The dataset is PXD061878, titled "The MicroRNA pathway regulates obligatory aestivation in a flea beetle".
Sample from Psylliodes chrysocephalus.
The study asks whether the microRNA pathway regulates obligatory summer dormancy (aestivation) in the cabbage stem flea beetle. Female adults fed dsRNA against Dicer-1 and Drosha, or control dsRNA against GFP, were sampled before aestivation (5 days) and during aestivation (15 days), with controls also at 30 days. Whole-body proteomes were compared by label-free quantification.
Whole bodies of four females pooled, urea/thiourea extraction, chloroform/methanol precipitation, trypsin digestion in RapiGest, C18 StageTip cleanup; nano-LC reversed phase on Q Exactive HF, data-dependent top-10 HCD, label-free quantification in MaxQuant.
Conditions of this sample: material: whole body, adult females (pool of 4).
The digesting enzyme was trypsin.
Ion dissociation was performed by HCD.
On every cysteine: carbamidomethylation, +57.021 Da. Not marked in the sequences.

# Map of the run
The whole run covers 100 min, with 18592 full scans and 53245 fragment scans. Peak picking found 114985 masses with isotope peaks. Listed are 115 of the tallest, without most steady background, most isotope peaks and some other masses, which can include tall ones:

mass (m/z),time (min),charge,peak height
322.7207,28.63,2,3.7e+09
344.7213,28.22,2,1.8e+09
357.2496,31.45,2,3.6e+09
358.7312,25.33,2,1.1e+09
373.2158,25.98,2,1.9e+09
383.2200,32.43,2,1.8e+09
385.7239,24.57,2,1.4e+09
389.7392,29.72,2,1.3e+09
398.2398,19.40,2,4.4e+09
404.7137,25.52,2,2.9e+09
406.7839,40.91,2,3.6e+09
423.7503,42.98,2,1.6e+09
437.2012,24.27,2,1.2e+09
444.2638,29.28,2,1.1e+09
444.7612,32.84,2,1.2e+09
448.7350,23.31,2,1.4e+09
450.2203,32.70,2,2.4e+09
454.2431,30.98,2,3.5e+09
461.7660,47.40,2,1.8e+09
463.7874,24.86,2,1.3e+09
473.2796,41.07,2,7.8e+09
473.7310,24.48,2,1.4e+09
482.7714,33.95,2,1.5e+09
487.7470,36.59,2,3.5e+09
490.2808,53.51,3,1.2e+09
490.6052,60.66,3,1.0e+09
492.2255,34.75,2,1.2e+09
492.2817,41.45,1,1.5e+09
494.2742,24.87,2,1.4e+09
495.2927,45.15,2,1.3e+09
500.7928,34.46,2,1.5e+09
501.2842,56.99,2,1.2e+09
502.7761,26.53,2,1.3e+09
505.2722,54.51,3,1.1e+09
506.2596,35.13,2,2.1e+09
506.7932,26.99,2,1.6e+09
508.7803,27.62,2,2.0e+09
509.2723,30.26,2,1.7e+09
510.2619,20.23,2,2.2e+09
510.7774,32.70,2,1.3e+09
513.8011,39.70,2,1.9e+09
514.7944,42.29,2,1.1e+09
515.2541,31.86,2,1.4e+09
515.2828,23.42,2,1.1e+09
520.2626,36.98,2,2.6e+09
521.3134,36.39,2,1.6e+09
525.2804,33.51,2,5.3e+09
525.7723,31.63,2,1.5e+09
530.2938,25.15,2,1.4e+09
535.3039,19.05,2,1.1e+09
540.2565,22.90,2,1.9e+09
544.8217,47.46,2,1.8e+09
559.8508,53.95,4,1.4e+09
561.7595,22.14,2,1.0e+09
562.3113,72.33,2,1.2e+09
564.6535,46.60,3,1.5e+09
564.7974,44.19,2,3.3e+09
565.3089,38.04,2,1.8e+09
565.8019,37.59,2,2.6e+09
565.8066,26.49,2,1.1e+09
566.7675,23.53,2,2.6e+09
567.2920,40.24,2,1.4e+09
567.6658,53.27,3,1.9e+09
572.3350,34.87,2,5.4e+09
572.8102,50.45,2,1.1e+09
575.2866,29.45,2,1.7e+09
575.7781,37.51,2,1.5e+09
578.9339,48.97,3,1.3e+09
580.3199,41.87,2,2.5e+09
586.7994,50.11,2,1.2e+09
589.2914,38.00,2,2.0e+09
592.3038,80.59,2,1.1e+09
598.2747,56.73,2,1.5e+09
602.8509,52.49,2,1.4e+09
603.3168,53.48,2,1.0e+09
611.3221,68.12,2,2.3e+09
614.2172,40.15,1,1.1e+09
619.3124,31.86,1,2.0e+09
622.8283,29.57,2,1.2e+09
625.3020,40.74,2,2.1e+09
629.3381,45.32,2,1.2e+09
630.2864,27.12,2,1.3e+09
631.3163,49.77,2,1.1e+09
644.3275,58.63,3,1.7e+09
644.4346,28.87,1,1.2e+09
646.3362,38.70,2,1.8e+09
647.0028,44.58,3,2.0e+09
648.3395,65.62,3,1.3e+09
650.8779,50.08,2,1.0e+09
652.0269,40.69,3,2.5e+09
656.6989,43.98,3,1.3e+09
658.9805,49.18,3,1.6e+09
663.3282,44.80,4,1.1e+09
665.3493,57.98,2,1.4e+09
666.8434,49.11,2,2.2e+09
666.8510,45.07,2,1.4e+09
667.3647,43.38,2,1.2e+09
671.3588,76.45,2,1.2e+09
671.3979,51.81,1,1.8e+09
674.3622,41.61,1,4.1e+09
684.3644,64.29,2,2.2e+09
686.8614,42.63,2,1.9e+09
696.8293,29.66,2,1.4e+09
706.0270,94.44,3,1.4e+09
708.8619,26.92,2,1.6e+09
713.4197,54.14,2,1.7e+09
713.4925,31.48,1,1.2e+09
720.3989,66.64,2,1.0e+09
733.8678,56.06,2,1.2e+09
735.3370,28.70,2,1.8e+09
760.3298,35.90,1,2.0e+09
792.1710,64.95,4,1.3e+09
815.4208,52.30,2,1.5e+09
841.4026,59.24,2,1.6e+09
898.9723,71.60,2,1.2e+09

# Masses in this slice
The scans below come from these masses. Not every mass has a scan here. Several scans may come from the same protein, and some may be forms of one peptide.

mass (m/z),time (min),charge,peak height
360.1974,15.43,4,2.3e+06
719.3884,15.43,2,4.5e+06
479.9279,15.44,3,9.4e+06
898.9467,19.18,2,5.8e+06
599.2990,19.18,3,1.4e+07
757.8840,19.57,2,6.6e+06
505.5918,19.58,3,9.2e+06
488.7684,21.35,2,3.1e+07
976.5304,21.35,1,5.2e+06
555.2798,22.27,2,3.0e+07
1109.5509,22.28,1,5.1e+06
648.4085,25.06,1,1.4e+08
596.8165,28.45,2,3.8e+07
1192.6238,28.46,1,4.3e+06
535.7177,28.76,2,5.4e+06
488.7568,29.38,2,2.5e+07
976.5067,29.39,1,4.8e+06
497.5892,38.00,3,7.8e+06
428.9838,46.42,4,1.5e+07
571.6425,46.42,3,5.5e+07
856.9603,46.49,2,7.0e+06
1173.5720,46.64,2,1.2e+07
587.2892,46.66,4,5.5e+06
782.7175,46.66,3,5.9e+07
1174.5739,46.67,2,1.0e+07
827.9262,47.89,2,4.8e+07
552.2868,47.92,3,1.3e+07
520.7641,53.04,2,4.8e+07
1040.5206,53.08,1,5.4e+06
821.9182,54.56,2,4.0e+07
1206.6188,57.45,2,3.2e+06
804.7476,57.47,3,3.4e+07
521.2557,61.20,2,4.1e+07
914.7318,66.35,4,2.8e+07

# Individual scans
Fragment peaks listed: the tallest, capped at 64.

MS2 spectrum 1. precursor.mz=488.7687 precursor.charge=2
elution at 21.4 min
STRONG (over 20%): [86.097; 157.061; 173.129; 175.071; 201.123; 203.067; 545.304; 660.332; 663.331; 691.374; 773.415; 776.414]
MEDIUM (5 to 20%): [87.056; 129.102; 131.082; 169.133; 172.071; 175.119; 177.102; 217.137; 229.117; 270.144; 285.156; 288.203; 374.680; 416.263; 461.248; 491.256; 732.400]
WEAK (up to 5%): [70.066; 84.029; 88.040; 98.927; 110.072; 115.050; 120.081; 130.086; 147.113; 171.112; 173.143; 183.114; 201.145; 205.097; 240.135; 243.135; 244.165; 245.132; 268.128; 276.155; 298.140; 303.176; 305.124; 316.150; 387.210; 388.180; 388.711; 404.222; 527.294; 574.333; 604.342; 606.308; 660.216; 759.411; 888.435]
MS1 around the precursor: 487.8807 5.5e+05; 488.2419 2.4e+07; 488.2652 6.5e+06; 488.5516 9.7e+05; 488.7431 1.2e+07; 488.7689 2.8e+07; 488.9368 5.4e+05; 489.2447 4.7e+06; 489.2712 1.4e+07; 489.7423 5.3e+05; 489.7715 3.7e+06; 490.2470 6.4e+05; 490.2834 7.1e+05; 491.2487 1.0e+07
Suggested sequence: NGISLSTGAR via the M+1 peak (90%) / SILGGSSVEK (10%)
More than one sequence is compatible with the scan.
From: Titin (PSYICH_LOCUS13344, A0A9P0D1M7)
Peak annotations (top candidate): y1 at 175.12; y3 at 303.18; y4 at 404.22; y5 at 491.26; y6 at 604.34; y7 at 691.37; b2 at 172.07; b3 at 285.16; b3-NH3 at 268.13; a1 at 87.06; immonium L/I at 86.10

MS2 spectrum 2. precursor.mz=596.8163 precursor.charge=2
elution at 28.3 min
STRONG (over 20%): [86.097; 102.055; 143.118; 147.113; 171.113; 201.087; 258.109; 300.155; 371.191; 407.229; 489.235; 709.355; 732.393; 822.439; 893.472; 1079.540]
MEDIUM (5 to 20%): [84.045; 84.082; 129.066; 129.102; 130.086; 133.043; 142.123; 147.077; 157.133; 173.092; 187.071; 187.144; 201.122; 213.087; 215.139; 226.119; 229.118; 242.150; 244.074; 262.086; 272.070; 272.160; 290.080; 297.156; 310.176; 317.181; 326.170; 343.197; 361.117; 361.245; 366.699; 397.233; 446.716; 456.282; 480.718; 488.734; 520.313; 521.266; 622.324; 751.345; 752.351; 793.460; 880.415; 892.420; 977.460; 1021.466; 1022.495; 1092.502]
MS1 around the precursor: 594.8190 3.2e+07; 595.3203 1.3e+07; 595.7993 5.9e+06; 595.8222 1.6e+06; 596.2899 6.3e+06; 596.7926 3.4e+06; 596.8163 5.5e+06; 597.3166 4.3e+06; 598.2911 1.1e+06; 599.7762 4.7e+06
Suggested sequence: LGEAISTCTLK (99%)
From: Titin (PSYICH_LOCUS13344, A0A9P0D1M7)
Peak annotations: y1 at 147.11; y3 at 361.25; y5 at 622.32; y6 at 709.36; y7 at 822.44; y8 at 893.47; y10 at 1079.54; b2 at 171.11; b3 at 300.16; b4 at 371.19; y1-H2O at 129.10; y1-NH3 at 130.09; a2 at 143.12; a3 at 272.16; a4 at 343.20; internal-EA-CO at 173.09; internal-GE at 187.07; internal-TL-CO at 187.14; internal-EA at 201.09; internal-IS at 201.12; internal-TL at 215.14; internal-TC-H2O at 244.07; internal-GEA at 258.11; internal-TC at 262.09; immonium E-H2O at 84.05; immonium K-NH3 at 84.08; immonium L/I at 86.10; immonium E at 102.06; immonium C(cam) at 133.04

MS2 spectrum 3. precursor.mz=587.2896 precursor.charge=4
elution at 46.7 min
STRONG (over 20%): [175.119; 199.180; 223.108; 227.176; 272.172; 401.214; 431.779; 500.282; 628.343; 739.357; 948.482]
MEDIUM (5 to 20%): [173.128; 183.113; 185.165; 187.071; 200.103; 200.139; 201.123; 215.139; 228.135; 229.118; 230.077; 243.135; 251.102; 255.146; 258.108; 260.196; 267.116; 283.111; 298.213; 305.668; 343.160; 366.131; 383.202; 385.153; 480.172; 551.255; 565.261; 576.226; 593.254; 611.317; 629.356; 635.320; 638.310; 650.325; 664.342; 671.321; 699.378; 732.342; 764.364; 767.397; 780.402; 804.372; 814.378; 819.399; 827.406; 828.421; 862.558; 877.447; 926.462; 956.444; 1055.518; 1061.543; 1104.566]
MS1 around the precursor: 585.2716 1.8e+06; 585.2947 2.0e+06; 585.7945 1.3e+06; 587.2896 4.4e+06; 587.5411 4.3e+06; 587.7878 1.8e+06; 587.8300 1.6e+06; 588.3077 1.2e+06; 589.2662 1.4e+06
Suggested sequence: SYDNLVEGQHVYLEAQVEPR (99%)
From: Titin (PSYICH_LOCUS13344, A0A9P0D1M7)
Peak annotations: y1 at 175.12; y2 at 272.17; y3 at 401.21; y4 at 500.28; y5 at 628.34; y6 at 699.38; y7 at 828.42; y9 at 1104.57; y15^2 at 877.45; b2 at 251.10; b3 at 366.13; b4 at 480.17; b5 at 593.25; y2-NH3 at 255.15; y3-H2O at 383.20; y5-NH3 at 611.32; y5-H2O^2 at 305.67; y14-NH3^2 at 819.40; b5-NH3 at 576.23; a2 at 223.11; a5 at 565.26; internal-EG at 187.07; internal-AQ at 200.10; internal-NL-CO at 200.14; internal-VE-CO at 201.12; internal-LE-CO at 215.14; internal-NL at 228.14; internal-VE at 229.12; internal-DN at 230.08; internal-LE at 243.14; internal-DNL at 343.16

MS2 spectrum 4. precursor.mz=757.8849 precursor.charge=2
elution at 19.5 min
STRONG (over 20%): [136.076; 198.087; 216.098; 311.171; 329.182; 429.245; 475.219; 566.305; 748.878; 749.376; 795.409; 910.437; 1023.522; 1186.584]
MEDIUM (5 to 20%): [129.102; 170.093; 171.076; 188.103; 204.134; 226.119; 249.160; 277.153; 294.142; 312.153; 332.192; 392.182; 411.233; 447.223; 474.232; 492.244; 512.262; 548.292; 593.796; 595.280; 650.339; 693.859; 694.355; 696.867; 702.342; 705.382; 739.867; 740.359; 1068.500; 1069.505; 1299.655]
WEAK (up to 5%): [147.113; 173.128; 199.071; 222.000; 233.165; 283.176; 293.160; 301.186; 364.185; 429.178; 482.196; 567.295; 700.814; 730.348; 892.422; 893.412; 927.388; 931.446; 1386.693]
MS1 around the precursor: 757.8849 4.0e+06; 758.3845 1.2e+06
Suggested sequence: QSIYLDTQHPQGK (99%)
From: Titin (PSYICH_LOCUS13344, A0A9P0D1M7)
Peak annotations: y1 at 147.11; y2 at 204.13; y3 at 332.19; y4 at 429.25; y5 at 566.31; y7 at 795.41; y8 at 910.44; y9 at 1023.52; y9^2 at 512.26; y10 at 1186.58; y10^2 at 593.80; y11^2 at 650.34; y12 at 1386.69; y12^2 at 693.86; b2 at 216.10; b3 at 329.18; b4 at 492.24; y1-H2O at 129.10; y4-H2O at 411.23; y8-H2O at 892.42; y8-NH3 at 893.41; b2-H2O at 198.09; b2-NH3 at 199.07; b3-H2O at 311.17; b3-NH3 at 312.15; b4-H2O at 474.23; b4-NH3 at 475.22; b6-H2O at 702.34; b8-H2O at 931.45; a2 at 188.10; a3 at 301.19; prec-H2O^2 at 748.88; prec-NH3^2 at 749.38; internal-PQ at 226.12; internal-IY-CO at 249.16; internal-IY at 277.15; internal-SIY at 364.19; internal-YLD at 392.18; internal-DTQH at 482.20; immonium Y at 136.08; y12^2+i at 694.36

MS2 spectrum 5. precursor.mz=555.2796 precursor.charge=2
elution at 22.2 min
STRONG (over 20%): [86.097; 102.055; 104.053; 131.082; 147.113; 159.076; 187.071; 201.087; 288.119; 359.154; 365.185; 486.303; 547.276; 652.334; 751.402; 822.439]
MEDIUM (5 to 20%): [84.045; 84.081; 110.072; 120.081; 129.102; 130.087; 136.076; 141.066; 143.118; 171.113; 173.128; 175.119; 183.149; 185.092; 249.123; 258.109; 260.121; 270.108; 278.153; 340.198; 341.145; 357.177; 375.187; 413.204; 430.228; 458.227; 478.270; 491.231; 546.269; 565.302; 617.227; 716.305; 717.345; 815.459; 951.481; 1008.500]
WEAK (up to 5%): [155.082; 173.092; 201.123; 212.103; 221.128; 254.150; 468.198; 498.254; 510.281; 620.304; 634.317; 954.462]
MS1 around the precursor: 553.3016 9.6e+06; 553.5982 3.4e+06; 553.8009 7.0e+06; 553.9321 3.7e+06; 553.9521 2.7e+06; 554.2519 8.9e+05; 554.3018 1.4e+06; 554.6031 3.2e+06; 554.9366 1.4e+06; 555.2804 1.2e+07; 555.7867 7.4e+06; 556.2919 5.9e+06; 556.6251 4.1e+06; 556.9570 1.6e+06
Suggested sequence: TGEAVSSISMK (99%)
From: Titin (PSYICH_LOCUS13344, A0A9P0D1M7)
Peak annotations: y1 at 147.11; y2 at 278.15; y3 at 365.19; y4 at 478.27; y5 at 565.30; y6 at 652.33; y7 at 751.40; y8 at 822.44; y9 at 951.48; y10 at 1008.50; b2 at 159.08; b3 at 288.12; b4 at 359.15; b5 at 458.23; y1-H2O at 129.10; y1-NH3 at 130.09; y6-H2O at 634.32; b2-H2O at 141.07; b3-H2O at 270.11; b4-H2O at 341.15; a2 at 131.08; a3 at 260.12; a5 at 430.23; prec-H2O^2 at 546.27; internal-AV-CO at 143.12; internal-AV at 171.11; internal-EA-CO at 173.09; internal-SI-CO at 173.13; internal-GE at 187.07; internal-EA at 201.09; internal-SI at 201.12; internal-GEA at 258.11; internal-GEAV at 357.18; internal-SSIS at 375.19; immonium E-H2O at 84.05; immonium K-NH3 at 84.08; immonium L/I at 86.10; immonium E at 102.06; immonium M at 104.05

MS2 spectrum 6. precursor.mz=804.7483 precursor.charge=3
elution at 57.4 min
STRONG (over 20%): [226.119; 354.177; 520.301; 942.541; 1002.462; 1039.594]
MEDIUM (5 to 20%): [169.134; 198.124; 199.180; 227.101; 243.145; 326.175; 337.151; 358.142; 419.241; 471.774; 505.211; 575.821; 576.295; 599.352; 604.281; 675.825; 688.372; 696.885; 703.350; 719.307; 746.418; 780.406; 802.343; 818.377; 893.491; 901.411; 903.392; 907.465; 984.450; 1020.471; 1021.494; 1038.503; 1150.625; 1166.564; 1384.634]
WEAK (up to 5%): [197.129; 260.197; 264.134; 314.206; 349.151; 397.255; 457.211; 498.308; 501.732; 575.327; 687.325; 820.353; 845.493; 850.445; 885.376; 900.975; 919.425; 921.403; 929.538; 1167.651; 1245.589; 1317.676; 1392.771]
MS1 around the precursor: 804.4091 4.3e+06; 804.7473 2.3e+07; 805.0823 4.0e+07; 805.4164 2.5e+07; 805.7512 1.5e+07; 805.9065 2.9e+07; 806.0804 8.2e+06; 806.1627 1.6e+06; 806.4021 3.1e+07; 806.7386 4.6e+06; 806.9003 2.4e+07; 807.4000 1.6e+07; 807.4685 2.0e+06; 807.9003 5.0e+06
Suggested sequence: VPEMFVDTTPQQPPVFTTHLK (95%)
From: Titin (PSYICH_LOCUS13344, A0A9P0D1M7)
Peak annotations: y2 at 260.20; y3 at 397.26; y4 at 498.31; y5 at 599.35; y6 at 746.42; y7 at 845.49; y8 at 942.54; y8^2 at 471.77; y9 at 1039.59; y9^2 at 520.30; y10 at 1167.65; y12 at 1392.77; y12^2 at 696.89; b2 at 197.13; b3 at 326.18; b4 at 457.21; b5 at 604.28; b6 at 703.35; b7 at 818.38; b8 at 919.43; b9 at 1020.47; b11 at 1245.59; y10-NH3 at 1150.63; y10-H2O^2 at 575.33; y10-NH3^2 at 575.82; y12-NH3^2 at 688.37; b8-H2O at 901.41; b9-H2O at 1002.46; a2 at 169.13; internal-PQ-CO at 198.12; internal-PQ at 226.12; internal-PE at 227.10; internal-PQQ at 354.18; internal-PEM at 358.14; internal-PEMF at 505.21; internal-PEMFVD at 719.31

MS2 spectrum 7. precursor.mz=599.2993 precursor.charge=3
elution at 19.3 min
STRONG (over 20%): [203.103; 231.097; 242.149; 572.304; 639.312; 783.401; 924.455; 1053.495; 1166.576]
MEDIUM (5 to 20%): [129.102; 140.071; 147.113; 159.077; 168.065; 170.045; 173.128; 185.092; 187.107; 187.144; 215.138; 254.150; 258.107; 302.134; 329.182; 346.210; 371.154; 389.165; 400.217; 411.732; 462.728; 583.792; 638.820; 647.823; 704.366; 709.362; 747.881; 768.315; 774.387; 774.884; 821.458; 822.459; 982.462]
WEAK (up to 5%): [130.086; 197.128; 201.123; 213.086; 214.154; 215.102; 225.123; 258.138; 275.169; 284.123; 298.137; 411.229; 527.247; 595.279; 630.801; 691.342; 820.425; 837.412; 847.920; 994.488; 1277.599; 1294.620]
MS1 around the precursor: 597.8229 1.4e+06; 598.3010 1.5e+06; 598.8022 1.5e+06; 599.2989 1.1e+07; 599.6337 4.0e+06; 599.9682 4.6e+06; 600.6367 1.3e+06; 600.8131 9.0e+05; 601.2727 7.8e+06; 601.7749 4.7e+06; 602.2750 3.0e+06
Suggested sequence: TEASIQLESQHPEAQK (99%)
From: Titin (PSYICH_LOCUS13344, A0A9P0D1M7)
Peak annotations: y1 at 147.11; y2 at 275.17; y3 at 346.21; y5 at 572.30; y6 at 709.36; y7 at 837.41; y8 at 924.46; y8^2 at 462.73; y9 at 1053.50; y9^2 at 527.25; y10 at 1166.58; y10^2 at 583.79; y11^2 at 647.82; y12^2 at 704.37; y13^2 at 747.88; y14^2 at 783.40; y15^2 at 847.92; b2 at 231.10; b3 at 302.13; b4 at 389.17; y1-H2O at 129.10; y1-NH3 at 130.09; y3-NH3 at 329.18; y6-H2O at 691.34; y11-NH3 at 1277.60; y11-H2O^2 at 638.82; y11-NH3^2 at 639.31; y14-H2O^2 at 774.39; y14-NH3^2 at 774.88; b2-H2O at 213.09; b3-H2O at 284.12; b4-H2O at 371.15; a2 at 203.10; internal-AS at 159.08; internal-SI-CO at 173.13; internal-SI at 201.12; internal-IQ-CO at 214.15; internal-IQ at 242.15; internal-PEA at 298.14; internal-ASIQ at 400.22

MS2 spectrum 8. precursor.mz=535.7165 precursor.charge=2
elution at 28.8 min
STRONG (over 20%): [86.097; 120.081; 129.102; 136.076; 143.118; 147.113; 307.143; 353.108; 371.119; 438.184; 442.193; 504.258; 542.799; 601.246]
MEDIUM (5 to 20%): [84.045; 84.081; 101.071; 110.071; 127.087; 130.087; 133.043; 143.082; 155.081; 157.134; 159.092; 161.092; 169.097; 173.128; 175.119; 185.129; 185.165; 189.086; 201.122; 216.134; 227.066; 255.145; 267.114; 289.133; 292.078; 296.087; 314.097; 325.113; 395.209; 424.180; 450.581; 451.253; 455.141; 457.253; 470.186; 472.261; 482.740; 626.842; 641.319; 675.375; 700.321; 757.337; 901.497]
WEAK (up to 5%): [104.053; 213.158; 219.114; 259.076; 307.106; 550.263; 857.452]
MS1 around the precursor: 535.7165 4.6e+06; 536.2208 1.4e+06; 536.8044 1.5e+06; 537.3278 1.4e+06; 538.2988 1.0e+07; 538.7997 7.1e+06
Suggested sequence: (pyro)-QDSGVYMCK (99%)
From: Titin (PSYICH_LOCUS13344, A0A9P0D1M7)
Peak annotations: y1 at 147.11; y2 at 307.14; y3 at 438.18; y4 at 601.25; y5 at 700.32; y6 at 757.34; b2 at 227.07; b3 at 314.10; b4 at 371.12; b5 at 470.19; y1-H2O at 129.10; y1-NH3 at 130.09; y2-H2O at 289.13; b3-H2O at 296.09; b4-H2O at 353.11; a1 at 84.05; a5 at 442.19; internal-MC at 292.08; internal-YMC at 455.14; immonium K-NH3 at 84.08; immonium Q at 101.07; immonium M at 104.05; immonium C(cam) at 133.04; immonium Y at 136.08

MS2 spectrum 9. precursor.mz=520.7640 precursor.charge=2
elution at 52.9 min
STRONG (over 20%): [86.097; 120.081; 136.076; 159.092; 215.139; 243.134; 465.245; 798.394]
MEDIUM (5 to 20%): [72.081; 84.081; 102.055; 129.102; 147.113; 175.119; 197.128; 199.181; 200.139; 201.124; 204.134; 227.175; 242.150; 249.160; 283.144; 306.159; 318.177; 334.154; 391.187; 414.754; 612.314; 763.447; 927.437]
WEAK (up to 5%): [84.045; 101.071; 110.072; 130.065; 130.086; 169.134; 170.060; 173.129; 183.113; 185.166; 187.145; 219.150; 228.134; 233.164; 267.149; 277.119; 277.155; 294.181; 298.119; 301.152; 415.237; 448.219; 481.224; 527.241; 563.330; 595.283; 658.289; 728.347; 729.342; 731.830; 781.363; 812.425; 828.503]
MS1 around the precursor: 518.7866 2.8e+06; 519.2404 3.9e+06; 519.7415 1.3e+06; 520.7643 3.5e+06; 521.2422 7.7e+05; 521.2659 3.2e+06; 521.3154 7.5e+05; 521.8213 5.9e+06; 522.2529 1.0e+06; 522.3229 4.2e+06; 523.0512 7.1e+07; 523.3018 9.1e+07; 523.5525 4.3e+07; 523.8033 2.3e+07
Suggested sequence: IEWFFNGK (99%)
From: Titin (PSYICH_LOCUS13344, A0A9P0D1M7)
Peak annotations: y1 at 147.11; y2 at 204.13; y3 at 318.18; y4 at 465.25; y5 at 612.31; y6 at 798.39; y7 at 927.44; b2 at 243.13; y1-H2O at 129.10; y1-NH3 at 130.09; y3-NH3 at 301.15; y4-NH3 at 448.22; y5-NH3 at 595.28; y6-NH3 at 781.36; y6-NH3^2 at 391.19; a2 at 215.14; internal-WF-CO at 306.16; internal-WF at 334.15; internal-WFF at 481.22; immonium E-H2O at 84.05; immonium K-NH3 at 84.08; immonium L/I at 86.10; immonium E at 102.06; immonium F at 120.08; immonium W at 159.09

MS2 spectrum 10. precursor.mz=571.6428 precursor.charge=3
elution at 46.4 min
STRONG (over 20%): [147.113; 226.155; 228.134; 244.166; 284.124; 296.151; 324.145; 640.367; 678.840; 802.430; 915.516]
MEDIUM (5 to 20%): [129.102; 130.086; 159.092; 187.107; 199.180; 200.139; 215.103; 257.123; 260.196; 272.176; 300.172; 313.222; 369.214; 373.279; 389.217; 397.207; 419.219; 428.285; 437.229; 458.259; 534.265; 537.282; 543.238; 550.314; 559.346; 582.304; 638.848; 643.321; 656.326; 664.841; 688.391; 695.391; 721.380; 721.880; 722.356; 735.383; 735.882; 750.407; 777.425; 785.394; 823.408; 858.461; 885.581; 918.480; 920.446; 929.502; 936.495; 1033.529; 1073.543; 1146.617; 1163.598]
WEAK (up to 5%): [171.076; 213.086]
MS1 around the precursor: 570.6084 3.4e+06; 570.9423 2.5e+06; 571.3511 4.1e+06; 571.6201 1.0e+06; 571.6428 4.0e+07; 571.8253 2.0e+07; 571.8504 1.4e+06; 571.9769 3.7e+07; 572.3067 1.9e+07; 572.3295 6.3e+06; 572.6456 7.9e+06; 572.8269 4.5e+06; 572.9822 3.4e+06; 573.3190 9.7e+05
Suggested sequence: HWLLGDTLHPDAIPK (99%)
From: Titin (PSYICH_LOCUS13344, A0A9P0D1M7)
Peak annotations: y1 at 147.11; y2 at 244.17; y4 at 428.29; y6 at 640.37; y7 at 777.43; y7^2 at 389.22; y11 at 1163.60; y11^2 at 582.30; y12^2 at 638.85; y13^2 at 695.39; b2 at 324.15; b3 at 437.23; b4 at 550.31; b6 at 722.36; b7 at 823.41; b8 at 936.50; b9 at 1073.54; b9^2 at 537.28; b11^2 at 643.32; b12^2 at 678.84; b13^2 at 735.38; y1-H2O at 129.10; y1-NH3 at 130.09; y2-H2O at 226.16; b3-H2O at 419.22; b8-H2O at 918.48; a2 at 296.15; internal-PD at 213.09; internal-WL-CO at 272.18; internal-PDA at 284.12; internal-WL at 300.17; internal-PDAI at 397.21; immonium W at 159.09; b13^2+i at 735.88

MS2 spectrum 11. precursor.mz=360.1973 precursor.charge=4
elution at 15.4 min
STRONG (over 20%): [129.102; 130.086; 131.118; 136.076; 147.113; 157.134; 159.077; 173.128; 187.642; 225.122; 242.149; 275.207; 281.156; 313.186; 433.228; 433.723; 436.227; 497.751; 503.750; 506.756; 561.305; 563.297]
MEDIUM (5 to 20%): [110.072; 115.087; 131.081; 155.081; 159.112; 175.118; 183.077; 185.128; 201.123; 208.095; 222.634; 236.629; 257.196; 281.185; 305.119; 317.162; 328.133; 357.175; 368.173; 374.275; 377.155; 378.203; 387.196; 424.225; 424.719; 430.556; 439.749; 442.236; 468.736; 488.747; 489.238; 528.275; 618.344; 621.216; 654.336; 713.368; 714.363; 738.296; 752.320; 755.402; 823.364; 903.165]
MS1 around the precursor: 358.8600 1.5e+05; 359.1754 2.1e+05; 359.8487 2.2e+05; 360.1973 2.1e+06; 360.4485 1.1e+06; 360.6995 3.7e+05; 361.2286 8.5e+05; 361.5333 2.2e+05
Suggested sequence: LQALEQHEDVKK (99%)
From: Titin (PSYICH_LOCUS13344, A0A9P0D1M7)
Peak annotations: y1 at 147.11; y2 at 275.21; y3 at 374.28; y3^2 at 187.64; y5 at 618.34; y6 at 755.40; y6^2 at 378.20; y7^2 at 442.24; y8^2 at 506.76; y9^2 at 563.30; b2 at 242.15; b3 at 313.19; y1-H2O at 129.10; y1-NH3 at 130.09; y2-H2O at 257.20; y7-H2O^2 at 433.23; y7-NH3^2 at 433.72; y8-H2O^2 at 497.75; y11-NH3^2 at 654.34; b2-NH3 at 225.12; internal-AL-CO at 157.13; internal-AL at 185.13; immonium H at 110.07

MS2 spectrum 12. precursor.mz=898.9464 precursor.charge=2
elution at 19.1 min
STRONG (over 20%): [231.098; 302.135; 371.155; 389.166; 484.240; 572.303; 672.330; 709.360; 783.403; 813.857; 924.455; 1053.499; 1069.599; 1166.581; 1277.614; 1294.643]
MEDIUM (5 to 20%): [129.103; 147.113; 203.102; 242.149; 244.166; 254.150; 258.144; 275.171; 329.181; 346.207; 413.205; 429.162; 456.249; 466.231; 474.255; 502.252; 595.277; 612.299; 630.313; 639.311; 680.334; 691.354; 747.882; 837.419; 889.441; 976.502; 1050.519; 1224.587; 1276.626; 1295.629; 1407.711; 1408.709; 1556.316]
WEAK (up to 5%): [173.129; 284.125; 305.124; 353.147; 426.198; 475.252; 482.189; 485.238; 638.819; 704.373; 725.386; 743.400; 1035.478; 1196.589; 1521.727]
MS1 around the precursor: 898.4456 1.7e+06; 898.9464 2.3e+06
Suggested sequence: TEASIQLESQHPEAQK via the M+1 peak (99%)
From: Titin (PSYICH_LOCUS13344, A0A9P0D1M7)
Peak annotations: y1 at 147.11; y2 at 275.17; y3 at 346.21; y4 at 475.25; y5 at 572.30; y6 at 709.36; y7 at 837.42; y8 at 924.46; y9 at 1053.50; y10 at 1166.58; y11 at 1294.64; y12 at 1407.71; y12^2 at 704.37; y13^2 at 747.88; y14^2 at 783.40; b2 at 231.10; b3 at 302.14; b4 at 389.17; b5 at 502.25; b6 at 630.31; b7 at 743.40; b11 at 1224.59; b14 at 1521.73; y1-H2O at 129.10; y2-NH3 at 258.14; y3-NH3 at 329.18; y6-H2O at 691.35; y9-H2O at 1035.48; y11-H2O at 1276.63; y11-NH3 at 1277.61; y11-H2O^2 at 638.82; y11-NH3^2 at 639.31; b3-H2O at 284.13; b4-H2O at 371.16; b5-H2O at 484.24; b6-H2O at 612.30; b7-H2O at 725.39; a2 at 203.10; a5 at 474.26; a11 at 1196.59; prec-H2O^2 at 889.44; internal-IQ at 242.15; internal-PEAQ at 426.20; y12+i at 1408.71

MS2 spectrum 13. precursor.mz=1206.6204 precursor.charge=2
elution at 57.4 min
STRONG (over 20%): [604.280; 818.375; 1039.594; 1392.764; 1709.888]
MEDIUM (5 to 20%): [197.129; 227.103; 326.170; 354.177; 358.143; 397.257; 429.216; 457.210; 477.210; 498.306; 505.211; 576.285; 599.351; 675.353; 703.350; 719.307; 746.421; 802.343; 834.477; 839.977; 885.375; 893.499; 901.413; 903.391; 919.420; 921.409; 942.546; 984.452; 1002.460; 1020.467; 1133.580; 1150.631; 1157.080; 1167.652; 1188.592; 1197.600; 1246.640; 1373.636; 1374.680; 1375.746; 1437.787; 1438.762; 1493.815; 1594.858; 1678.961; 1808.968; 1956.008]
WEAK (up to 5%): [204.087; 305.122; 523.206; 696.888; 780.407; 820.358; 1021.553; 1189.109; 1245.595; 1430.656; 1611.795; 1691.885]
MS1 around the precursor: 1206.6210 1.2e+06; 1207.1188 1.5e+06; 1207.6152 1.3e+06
The same neutral mass as scan 6, in a different charge state and at about the same time. The peaks in common include scan 6's y4, y5, y6, y8, y9, y10, y12 and y12^2.
Suggested sequence: VPEMFVDTTPQQPPVFTTHLK (99%)
From: Titin (PSYICH_LOCUS13344, A0A9P0D1M7)
Peak annotations: y3 at 397.26; y4 at 498.31; y5 at 599.35; y6 at 746.42; y8 at 942.55; y9 at 1039.59; y10 at 1167.65; y12 at 1392.76; y12^2 at 696.89; y13 at 1493.82; y14 at 1594.86; y15 at 1709.89; y16 at 1808.97; y17 at 1956.01; y20^2 at 1157.08; b2 at 197.13; b3 at 326.17; b4 at 457.21; b5 at 604.28; b6 at 703.35; b7 at 818.38; b8 at 919.42; b9 at 1020.47; b11 at 1245.60; b12 at 1373.64; b20^2 at 1133.58; y10-NH3 at 1150.63; y12-NH3 at 1375.75; y15-H2O at 1691.89; b8-H2O at 901.41; b9-H2O at 1002.46; a4 at 429.22; a5 at 576.29; a6 at 675.35; prec-H2O^2 at 1197.60; internal-PE at 227.10; internal-PQQ at 354.18; internal-PEM at 358.14; internal-PEMF at 505.21; internal-PEMFVD at 719.31

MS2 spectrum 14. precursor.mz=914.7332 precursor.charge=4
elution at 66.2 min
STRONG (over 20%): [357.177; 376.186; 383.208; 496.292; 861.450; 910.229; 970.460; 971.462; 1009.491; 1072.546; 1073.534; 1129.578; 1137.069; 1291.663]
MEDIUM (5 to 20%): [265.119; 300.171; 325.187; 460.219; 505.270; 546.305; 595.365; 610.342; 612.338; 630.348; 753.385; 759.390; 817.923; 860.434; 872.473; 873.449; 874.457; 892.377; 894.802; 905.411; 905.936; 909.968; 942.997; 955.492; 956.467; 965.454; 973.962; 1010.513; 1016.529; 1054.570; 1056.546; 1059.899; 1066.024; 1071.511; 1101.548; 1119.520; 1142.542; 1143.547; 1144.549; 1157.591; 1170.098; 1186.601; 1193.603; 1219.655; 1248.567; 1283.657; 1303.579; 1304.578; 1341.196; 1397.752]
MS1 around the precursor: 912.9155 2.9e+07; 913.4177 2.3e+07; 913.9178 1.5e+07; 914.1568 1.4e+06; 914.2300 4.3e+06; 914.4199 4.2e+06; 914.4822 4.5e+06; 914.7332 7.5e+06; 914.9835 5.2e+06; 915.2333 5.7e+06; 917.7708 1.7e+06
Suggested sequence: EYGKPVWIVPLNPEFHLTEGQPLHLEGTVEPK via the M+2 peak (90%)
From: Titin (PSYICH_LOCUS13344, A0A9P0D1M7)
Peak annotations: y6 at 630.35; y7 at 759.39; y8 at 872.47; y9^2 at 505.27; y11 at 1219.66; y11^2 at 610.34; y15^2 at 817.92; y16^2 at 874.46; y17^2 at 943.00; y18^2 at 1016.53; y20^2 at 1129.58; y20^3 at 753.39; y21^2 at 1186.60; y23^2 at 1291.66; y23^3 at 861.45; y24^2 at 1341.20; y25^2 at 1397.75; b7 at 860.43; y6-H2O at 612.34; y19-NH3^2 at 1072.55; b4-H2O at 460.22; b9-H2O at 1054.57; a2 at 265.12; prec-NH3^4 at 909.97; internal-PLN at 325.19; internal-PVW at 383.21; internal-PVWI at 496.29; internal-PVWIV at 595.37

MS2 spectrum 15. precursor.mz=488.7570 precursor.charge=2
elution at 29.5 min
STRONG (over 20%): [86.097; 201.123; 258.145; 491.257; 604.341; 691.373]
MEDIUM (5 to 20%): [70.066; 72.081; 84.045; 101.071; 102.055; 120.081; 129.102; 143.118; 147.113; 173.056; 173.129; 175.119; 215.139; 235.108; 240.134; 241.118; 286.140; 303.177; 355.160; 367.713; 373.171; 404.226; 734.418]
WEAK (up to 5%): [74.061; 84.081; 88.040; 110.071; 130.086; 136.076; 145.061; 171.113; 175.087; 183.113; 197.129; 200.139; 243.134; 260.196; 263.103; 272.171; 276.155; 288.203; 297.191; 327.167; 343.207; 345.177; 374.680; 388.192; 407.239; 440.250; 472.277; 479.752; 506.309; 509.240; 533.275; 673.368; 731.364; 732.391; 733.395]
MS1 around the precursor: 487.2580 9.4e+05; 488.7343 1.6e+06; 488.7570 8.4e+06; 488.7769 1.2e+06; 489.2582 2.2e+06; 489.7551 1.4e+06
Suggested sequence: N(deam)GISLSTGAR (99%)
From: Titin (PSYICH_LOCUS13344, A0A9P0D1M7)
Peak annotations: y1 at 175.12; y3 at 303.18; y4 at 404.23; y5 at 491.26; y6 at 604.34; y7 at 691.37; b2 at 173.06; b3 at 286.14; b4 at 373.17; b8 at 731.36; y7-H2O at 673.37; b4-H2O at 355.16; a1 at 88.04; a2 at 145.06; a3 at 258.15; a4 at 345.18; prec-H2O^2 at 479.75; internal-GI-CO at 143.12; internal-GI at 171.11; internal-IS-CO at 173.13; internal-IS-H2O at 183.11; internal-IS at 201.12; immonium T at 74.06; immonium L/I at 86.10

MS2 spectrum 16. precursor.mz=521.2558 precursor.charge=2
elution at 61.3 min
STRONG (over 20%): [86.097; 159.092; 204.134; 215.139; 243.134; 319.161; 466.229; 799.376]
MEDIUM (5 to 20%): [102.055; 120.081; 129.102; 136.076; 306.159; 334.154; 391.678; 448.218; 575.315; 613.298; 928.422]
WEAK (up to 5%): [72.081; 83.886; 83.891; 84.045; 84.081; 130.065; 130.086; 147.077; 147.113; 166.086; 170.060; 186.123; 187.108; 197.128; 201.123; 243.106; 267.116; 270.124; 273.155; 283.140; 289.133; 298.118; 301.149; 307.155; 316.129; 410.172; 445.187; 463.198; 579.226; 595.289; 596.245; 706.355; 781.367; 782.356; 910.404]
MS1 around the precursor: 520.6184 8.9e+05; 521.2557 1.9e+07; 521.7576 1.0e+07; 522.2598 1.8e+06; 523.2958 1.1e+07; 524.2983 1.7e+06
Against scan 9, the neutral mass is about 0.98 Da heavier. The peaks in common include scan 9's b2, y1 and y2. Moved by the same mass: that scan's y3 to 319.16, y4 to 466.23, y5 to 613.30, y6 to 799.38, y7 to 928.42.
Suggested sequence: IEWFFN(deam)GK (99%)
From: Titin (PSYICH_LOCUS13344, A0A9P0D1M7)
Peak annotations: y1 at 147.11; y2 at 204.13; y3 at 319.16; y4 at 466.23; y5 at 613.30; y5^2 at 307.16; y6 at 799.38; y7 at 928.42; b2 at 243.13; y1-H2O at 129.10; y1-NH3 at 130.09; y2-H2O at 186.12; y2-NH3 at 187.11; y3-H2O at 301.15; y4-H2O at 448.22; y6-NH3 at 782.36; y6-NH3^2 at 391.68; y7-H2O at 910.40; a2 at 215.14; internal-EW-H2O at 298.12; internal-WF-CO at 306.16; internal-EW at 316.13; internal-WF at 334.15; internal-FFN(deam) at 410.17; internal-EWF-H2O at 445.19; internal-EWF at 463.20; immonium E-H2O at 84.05; immonium K-NH3 at 84.08; immonium L/I at 86.10; immonium E at 102.06; immonium F at 120.08; immonium W at 159.09

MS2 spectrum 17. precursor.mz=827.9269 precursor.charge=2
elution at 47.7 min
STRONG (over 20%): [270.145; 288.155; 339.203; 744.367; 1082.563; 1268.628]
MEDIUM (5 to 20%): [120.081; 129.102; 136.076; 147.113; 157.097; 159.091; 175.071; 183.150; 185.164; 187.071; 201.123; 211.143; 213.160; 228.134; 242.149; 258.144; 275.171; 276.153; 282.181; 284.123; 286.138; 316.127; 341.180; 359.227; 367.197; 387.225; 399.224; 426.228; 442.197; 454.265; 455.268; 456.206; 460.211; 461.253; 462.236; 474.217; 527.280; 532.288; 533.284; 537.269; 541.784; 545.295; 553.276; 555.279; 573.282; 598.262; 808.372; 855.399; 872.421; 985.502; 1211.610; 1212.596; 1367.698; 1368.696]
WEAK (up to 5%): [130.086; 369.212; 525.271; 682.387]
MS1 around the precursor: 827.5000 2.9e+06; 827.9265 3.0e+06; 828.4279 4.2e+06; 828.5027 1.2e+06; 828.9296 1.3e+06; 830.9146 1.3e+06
Suggested sequence: SSIVGEPLQPDAWQK (99%)
From: Titin (PSYICH_LOCUS13344, A0A9P0D1M7)
Peak annotations: y1 at 147.11; y2 at 275.17; y3 at 461.25; y4 at 532.29; y6 at 744.37; y7 at 872.42; y8 at 985.50; y9 at 1082.56; y9^2 at 541.78; y10 at 1211.61; y11 at 1268.63; y12 at 1367.70; b2 at 175.07; b3 at 288.16; b4 at 387.23; b6 at 573.28; y1-H2O at 129.10; y1-NH3 at 130.09; y2-NH3 at 258.14; y7-NH3 at 855.40; b3-H2O at 270.15; b4-H2O at 369.21; b6-H2O at 555.28; a4 at 359.23; a6 at 545.30; internal-VG at 157.10; internal-PL-CO at 183.15; internal-IV-CO at 185.16; internal-GE at 187.07; internal-SI at 201.12; internal-PL at 211.14; internal-IV at 213.16; internal-LQ at 242.15; internal-GEP at 284.12; internal-VGE at 286.14; internal-PLQ at 339.20; internal-IVGE at 399.22; internal-PDAWQ at 598.26; immonium W at 159.09; y12+i at 1368.70

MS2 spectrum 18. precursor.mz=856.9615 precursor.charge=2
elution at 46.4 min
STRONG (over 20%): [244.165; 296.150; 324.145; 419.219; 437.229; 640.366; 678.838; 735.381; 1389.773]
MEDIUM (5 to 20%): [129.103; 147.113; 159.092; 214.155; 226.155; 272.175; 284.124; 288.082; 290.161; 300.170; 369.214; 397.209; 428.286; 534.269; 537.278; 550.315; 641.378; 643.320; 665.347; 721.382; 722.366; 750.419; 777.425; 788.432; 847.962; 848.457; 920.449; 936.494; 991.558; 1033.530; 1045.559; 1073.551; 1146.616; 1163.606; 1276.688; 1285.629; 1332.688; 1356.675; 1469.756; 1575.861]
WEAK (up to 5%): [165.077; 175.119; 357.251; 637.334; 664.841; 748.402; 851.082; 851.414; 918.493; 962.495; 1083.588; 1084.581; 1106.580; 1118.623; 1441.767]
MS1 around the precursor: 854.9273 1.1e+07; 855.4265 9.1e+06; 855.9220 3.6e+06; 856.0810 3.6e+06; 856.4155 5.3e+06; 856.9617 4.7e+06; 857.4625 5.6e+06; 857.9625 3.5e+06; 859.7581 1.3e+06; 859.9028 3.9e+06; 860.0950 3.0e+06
The same neutral mass as scan 10, at another charge and at about the same time. The peaks in common include scan 10's b12^2, b13^2, y1, y2, y4, y6, y7 and y11.
Suggested sequence: HWLLGDTLHPDAIPK (99%)
From: Titin (PSYICH_LOCUS13344, A0A9P0D1M7)
Peak annotations: y1 at 147.11; y2 at 244.17; y3 at 357.25; y4 at 428.29; y6 at 640.37; y7 at 777.43; y9 at 991.56; y10 at 1106.58; y11 at 1163.61; y12 at 1276.69; y13 at 1389.77; y14 at 1575.86; y14^2 at 788.43; b2 at 324.15; b3 at 437.23; b4 at 550.32; b6 at 722.37; b8 at 936.49; b9 at 1073.55; b9^2 at 537.28; b11 at 1285.63; b11^2 at 643.32; b12 at 1356.68; b12^2 at 678.84; b13 at 1469.76; b13^2 at 735.38; y1-H2O at 129.10; y2-H2O at 226.16; b3-H2O at 419.22; a2 at 296.15; a9 at 1045.56; a13 at 1441.77; internal-WL-CO at 272.18; internal-PDA at 284.12; internal-WL at 300.17; internal-PDAI at 397.21; immonium W at 159.09

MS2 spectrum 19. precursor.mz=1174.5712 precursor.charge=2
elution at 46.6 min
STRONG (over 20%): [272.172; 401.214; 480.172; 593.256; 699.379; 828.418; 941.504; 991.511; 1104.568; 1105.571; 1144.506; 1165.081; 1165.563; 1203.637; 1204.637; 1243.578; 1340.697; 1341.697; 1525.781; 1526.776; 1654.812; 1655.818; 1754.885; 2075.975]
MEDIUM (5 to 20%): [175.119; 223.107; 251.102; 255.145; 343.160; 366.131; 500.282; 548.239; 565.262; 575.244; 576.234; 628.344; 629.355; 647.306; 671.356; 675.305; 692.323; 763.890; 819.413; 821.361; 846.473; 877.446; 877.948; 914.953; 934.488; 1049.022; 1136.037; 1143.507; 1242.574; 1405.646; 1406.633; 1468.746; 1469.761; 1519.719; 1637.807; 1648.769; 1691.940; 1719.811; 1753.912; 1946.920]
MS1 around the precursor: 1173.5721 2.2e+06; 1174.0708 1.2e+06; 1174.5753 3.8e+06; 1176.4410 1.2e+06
Suggested sequence: SYDNLVEGQ(deam)HVYLEAQVEPR via the M+1 peak (90%)
From: Titin (PSYICH_LOCUS13344, A0A9P0D1M7)
Peak annotations: y1 at 175.12; y2 at 272.17; y3 at 401.21; y4 at 500.28; y5 at 628.34; y6 at 699.38; y7 at 828.42; y8 at 941.50; y9 at 1104.57; y10 at 1203.64; y11 at 1340.70; y12 at 1469.76; y13 at 1526.78; y13^2 at 763.89; y14 at 1655.82; y15 at 1754.89; y15^2 at 877.95; y16^2 at 934.49; y17^2 at 991.51; y18^2 at 1049.02; b2 at 251.10; b3 at 366.13; b4 at 480.17; b5 at 593.26; b6 at 692.32; b7 at 821.36; b10 at 1144.51; b11 at 1243.58; b12 at 1406.63; b13 at 1519.72; b14 at 1648.77; b15 at 1719.81; b17 at 1946.92; b18 at 2075.98; y2-NH3 at 255.15; y14-H2O at 1637.81; y14-H2O^2 at 819.41; b5-H2O at 575.24; b5-NH3 at 576.23; b6-NH3 at 675.31; a2 at 223.11; a5 at 565.26; prec-H2O^2 at 1165.08; prec-NH3^2 at 1165.56; internal-DNL at 343.16; y9+i at 1105.57; y10+i at 1204.64; y11+i at 1341.70

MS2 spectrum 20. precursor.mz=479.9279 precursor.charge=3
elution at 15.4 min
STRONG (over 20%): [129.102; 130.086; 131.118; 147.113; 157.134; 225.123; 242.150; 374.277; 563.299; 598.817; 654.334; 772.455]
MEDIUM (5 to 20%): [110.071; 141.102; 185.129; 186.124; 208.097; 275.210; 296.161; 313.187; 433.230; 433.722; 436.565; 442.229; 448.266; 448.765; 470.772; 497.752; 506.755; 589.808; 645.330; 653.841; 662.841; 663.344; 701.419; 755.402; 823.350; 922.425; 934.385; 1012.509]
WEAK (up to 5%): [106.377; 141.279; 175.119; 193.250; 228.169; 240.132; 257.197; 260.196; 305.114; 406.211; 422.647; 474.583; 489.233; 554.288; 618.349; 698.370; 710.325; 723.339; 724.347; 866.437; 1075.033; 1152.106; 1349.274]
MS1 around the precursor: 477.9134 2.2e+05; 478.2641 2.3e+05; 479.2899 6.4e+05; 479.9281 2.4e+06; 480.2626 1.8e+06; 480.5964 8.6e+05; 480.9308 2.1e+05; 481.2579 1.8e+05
Same neutral mass as scan 11, at another charge and at about the same time. The peaks in common include that scan's y1, y2, y3, y5, y6, y7^2, y8^2 and y9^2.
Suggested sequence: LQALEQHEDVKK (99%)
From: Titin (PSYICH_LOCUS13344, A0A9P0D1M7)
Peak annotations: y1 at 147.11; y2 at 275.21; y3 at 374.28; y5 at 618.35; y6 at 755.40; y7^2 at 442.23; y8 at 1012.51; y8^2 at 506.76; y9^2 at 563.30; y10^2 at 598.82; y11^2 at 662.84; b2 at 242.15; b3 at 313.19; y1-H2O at 129.10; y1-NH3 at 130.09; y2-H2O at 257.20; y7-NH3 at 866.44; y7-H2O^2 at 433.23; y7-NH3^2 at 433.72; y8-H2O^2 at 497.75; y9-H2O^2 at 554.29; y10-H2O^2 at 589.81; y11-H2O^2 at 653.84; y11-NH3^2 at 654.33; b2-NH3 at 225.12; b3-NH3 at 296.16; internal-AL-CO at 157.13; internal-AL at 185.13; internal-VK at 228.17; immonium H at 110.07; y11^2+i at 663.34

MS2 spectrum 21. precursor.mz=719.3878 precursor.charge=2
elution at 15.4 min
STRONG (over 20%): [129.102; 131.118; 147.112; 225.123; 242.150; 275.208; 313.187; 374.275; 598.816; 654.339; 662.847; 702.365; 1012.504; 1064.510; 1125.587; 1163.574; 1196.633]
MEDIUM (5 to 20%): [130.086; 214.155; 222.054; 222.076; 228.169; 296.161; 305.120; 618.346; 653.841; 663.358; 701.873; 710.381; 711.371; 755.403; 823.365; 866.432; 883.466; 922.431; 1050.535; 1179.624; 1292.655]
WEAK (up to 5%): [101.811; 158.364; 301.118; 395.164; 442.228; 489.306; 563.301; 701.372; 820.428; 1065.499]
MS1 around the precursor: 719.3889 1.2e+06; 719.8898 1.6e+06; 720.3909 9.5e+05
Same neutral mass as scan 20, in a different charge state and at about the same time. Recurring here: scan 20's y3, y5, y6, y7^2, y8, y9^2, y10^2 and y11^2.
Suggested sequence: LQALEQHEDVKK (99%)
From: Titin (PSYICH_LOCUS13344, A0A9P0D1M7)
Peak annotations: y1 at 147.11; y2 at 275.21; y3 at 374.28; y4 at 489.31; y5 at 618.35; y6 at 755.40; y7 at 883.47; y7^2 at 442.23; y8 at 1012.50; y9 at 1125.59; y9^2 at 563.30; y10 at 1196.63; y10^2 at 598.82; y11^2 at 662.85; b2 at 242.15; b3 at 313.19; b7 at 820.43; b9 at 1064.51; b10 at 1163.57; y1-H2O at 129.10; y1-NH3 at 130.09; y7-NH3 at 866.43; y11-H2O^2 at 653.84; y11-NH3^2 at 654.34; b2-NH3 at 225.12; b3-NH3 at 296.16; a2 at 214.16; prec-H2O^2 at 710.38; internal-VK at 228.17

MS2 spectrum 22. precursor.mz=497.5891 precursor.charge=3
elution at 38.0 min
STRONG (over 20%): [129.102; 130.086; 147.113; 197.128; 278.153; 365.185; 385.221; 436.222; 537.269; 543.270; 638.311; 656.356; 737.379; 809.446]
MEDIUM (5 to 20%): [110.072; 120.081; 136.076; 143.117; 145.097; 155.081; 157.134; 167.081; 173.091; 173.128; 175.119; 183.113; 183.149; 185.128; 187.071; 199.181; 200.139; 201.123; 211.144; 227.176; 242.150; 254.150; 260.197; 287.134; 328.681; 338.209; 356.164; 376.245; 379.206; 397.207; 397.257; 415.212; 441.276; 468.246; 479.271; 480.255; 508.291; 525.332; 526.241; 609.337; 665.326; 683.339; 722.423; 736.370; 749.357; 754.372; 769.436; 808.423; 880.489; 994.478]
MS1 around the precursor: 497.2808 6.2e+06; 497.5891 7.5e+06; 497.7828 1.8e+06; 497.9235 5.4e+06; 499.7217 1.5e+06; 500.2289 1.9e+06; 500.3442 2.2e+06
Suggested sequence: ATNPLGEAVTTASMK (99%)
From: Titin (PSYICH_LOCUS13344, A0A9P0D1M7)
Peak annotations: y1 at 147.11; y2 at 278.15; y3 at 365.19; y4 at 436.22; y5 at 537.27; y6 at 638.31; y7 at 737.38; y8 at 808.42; y10 at 994.48; b2 at 173.09; b3 at 287.13; b7 at 683.34; b8 at 754.37; y1-H2O at 129.10; y1-NH3 at 130.09; b2-H2O at 155.08; b7-H2O at 665.33; a2 at 145.10; internal-PLGE at 397.21; internal-PLGEA at 468.25
Probable second peptide in the scan: IASLLSAYR [z=2] - y1 at 175.12; b2 at 185.13; y5 at 609.34; y6 at 722.42; y7 at 809.45; y8 at 880.49

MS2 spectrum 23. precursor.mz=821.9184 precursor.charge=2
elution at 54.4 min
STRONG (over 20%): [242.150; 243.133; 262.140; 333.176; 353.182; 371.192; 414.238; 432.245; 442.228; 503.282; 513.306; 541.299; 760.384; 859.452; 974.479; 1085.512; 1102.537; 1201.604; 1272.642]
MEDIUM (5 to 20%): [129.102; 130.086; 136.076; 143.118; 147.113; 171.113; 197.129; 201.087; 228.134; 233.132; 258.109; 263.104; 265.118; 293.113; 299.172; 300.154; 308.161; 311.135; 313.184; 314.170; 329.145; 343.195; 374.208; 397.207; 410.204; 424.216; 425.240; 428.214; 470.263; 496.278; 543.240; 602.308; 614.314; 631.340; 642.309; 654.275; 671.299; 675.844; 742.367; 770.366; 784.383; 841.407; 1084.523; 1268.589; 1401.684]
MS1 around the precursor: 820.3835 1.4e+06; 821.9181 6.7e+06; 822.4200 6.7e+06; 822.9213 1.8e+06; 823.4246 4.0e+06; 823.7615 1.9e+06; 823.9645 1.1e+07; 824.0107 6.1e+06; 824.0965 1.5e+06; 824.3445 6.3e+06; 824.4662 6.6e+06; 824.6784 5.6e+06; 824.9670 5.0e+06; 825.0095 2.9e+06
Suggested sequence: AGLEAVQDVEQAVADK (99%)
From: Titin (PSYICH_LOCUS13344, A0A9P0D1M7)
Peak annotations: y1 at 147.11; y2 at 262.14; y3 at 333.18; y4 at 432.25; y5 at 503.28; y6 at 631.34; y7 at 760.38; y8 at 859.45; y9 at 974.48; y10 at 1102.54; y11 at 1201.60; y12 at 1272.64; y13 at 1401.68; b3 at 242.15; b4 at 371.19; b5 at 442.23; b6 at 541.30; b8 at 784.38; y1-H2O at 129.10; y1-NH3 at 130.09; y4-H2O at 414.24; y6-NH3 at 614.31; y7-H2O at 742.37; y10-H2O at 1084.52; y10-NH3 at 1085.51; b4-H2O at 353.18; b5-H2O at 424.22; a4 at 343.20; a6 at 513.31; internal-GL-CO at 143.12; internal-GL at 171.11; internal-EA at 201.09; internal-VQ at 228.13; internal-LE at 243.13; internal-EQ at 258.11; internal-AVQ at 299.17; internal-GLE at 300.15; internal-EQA-H2O at 311.14; internal-LEA at 314.17; internal-EQA at 329.15; internal-EAVQ at 428.21

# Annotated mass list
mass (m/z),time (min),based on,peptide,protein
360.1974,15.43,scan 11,LQALEQHEDVKK,Titin (A0A9P0D1M7)
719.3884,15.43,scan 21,LQALEQHEDVKK,Titin (A0A9P0D1M7)
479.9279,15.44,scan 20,LQALEQHEDVKK,Titin (A0A9P0D1M7)
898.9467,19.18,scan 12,TEASIQLESQHPEAQK via the M+1 peak,Titin (A0A9P0D1M7)
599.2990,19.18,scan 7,TEASIQLESQHPEAQK,Titin (A0A9P0D1M7)
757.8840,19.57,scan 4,QSIYLDTQHPQGK,Titin (A0A9P0D1M7)
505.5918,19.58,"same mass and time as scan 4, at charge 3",QSIYLDTQHPQGK,Titin (A0A9P0D1M7)
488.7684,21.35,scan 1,NGISLSTGAR via the M+1 peak,Titin (A0A9P0D1M7)
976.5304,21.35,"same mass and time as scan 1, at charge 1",NGISLSTGAR via the M+1 peak,Titin (A0A9P0D1M7)
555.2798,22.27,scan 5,TGEAVSSISMK,Titin (A0A9P0D1M7)
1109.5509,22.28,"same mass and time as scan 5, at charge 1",TGEAVSSISMK,Titin (A0A9P0D1M7)
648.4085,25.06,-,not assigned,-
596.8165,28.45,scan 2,LGEAISTCTLK,Titin (A0A9P0D1M7)
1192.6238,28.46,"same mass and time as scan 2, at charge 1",LGEAISTCTLK,Titin (A0A9P0D1M7)
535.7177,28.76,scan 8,(pyro)-QDSGVYMCK,Titin (A0A9P0D1M7)
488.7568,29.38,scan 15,N(deam)GISLSTGAR,Titin (A0A9P0D1M7)
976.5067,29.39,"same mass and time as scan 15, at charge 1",N(deam)GISLSTGAR,Titin (A0A9P0D1M7)
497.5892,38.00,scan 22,ATNPLGEAVTTASMK,Titin (A0A9P0D1M7)
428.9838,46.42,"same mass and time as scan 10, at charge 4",HWLLGDTLHPDAIPK,Titin (A0A9P0D1M7)
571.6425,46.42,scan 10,HWLLGDTLHPDAIPK,Titin (A0A9P0D1M7)
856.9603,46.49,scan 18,HWLLGDTLHPDAIPK,Titin (A0A9P0D1M7)
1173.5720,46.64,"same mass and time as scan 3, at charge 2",SYDNLVEGQHVYLEAQVEPR,Titin (A0A9P0D1M7)
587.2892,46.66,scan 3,SYDNLVEGQHVYLEAQVEPR,Titin (A0A9P0D1M7)
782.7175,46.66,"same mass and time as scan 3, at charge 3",SYDNLVEGQHVYLEAQVEPR,Titin (A0A9P0D1M7)
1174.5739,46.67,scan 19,SYDNLVEGQ(deam)HVYLEAQVEPR via the M+1 peak,Titin (A0A9P0D1M7)
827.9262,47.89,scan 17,SSIVGEPLQPDAWQK,Titin (A0A9P0D1M7)
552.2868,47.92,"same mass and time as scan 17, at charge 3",SSIVGEPLQPDAWQK,Titin (A0A9P0D1M7)
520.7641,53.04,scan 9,IEWFFNGK,Titin (A0A9P0D1M7)
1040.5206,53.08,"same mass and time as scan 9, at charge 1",IEWFFNGK,Titin (A0A9P0D1M7)
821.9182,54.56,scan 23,AGLEAVQDVEQAVADK,Titin (A0A9P0D1M7)
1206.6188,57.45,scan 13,VPEMFVDTTPQQPPVFTTHLK,Titin (A0A9P0D1M7)
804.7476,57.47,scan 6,VPEMFVDTTPQQPPVFTTHLK,Titin (A0A9P0D1M7)
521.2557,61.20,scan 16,IEWFFN(deam)GK,Titin (A0A9P0D1M7)
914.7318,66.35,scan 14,EYGKPVWIVPLNPEFHLTEGQPLHLEGTVEPK via the M+2 peak,Titin (A0A9P0D1M7)

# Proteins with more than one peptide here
- Scans 1, 2, 3, 4, 5, 6, 7, 8, 9, 10, 11, 12, 13, 14, 15, 16, 17, 18, 19, 20, 21, 22 and 23: 15 peptides of Titin (PSYICH_LOCUS13344, A0A9P0D1M7). These scans cover residues 2414-2428, 2431-2446, 2537-2545, 2550-2560, 2565-2579, 2590-2630, 2642-2651, 2684-2694, 2699-2725, 2830-2858, 2869-2900 and 2907-2914 of its 4818 residues.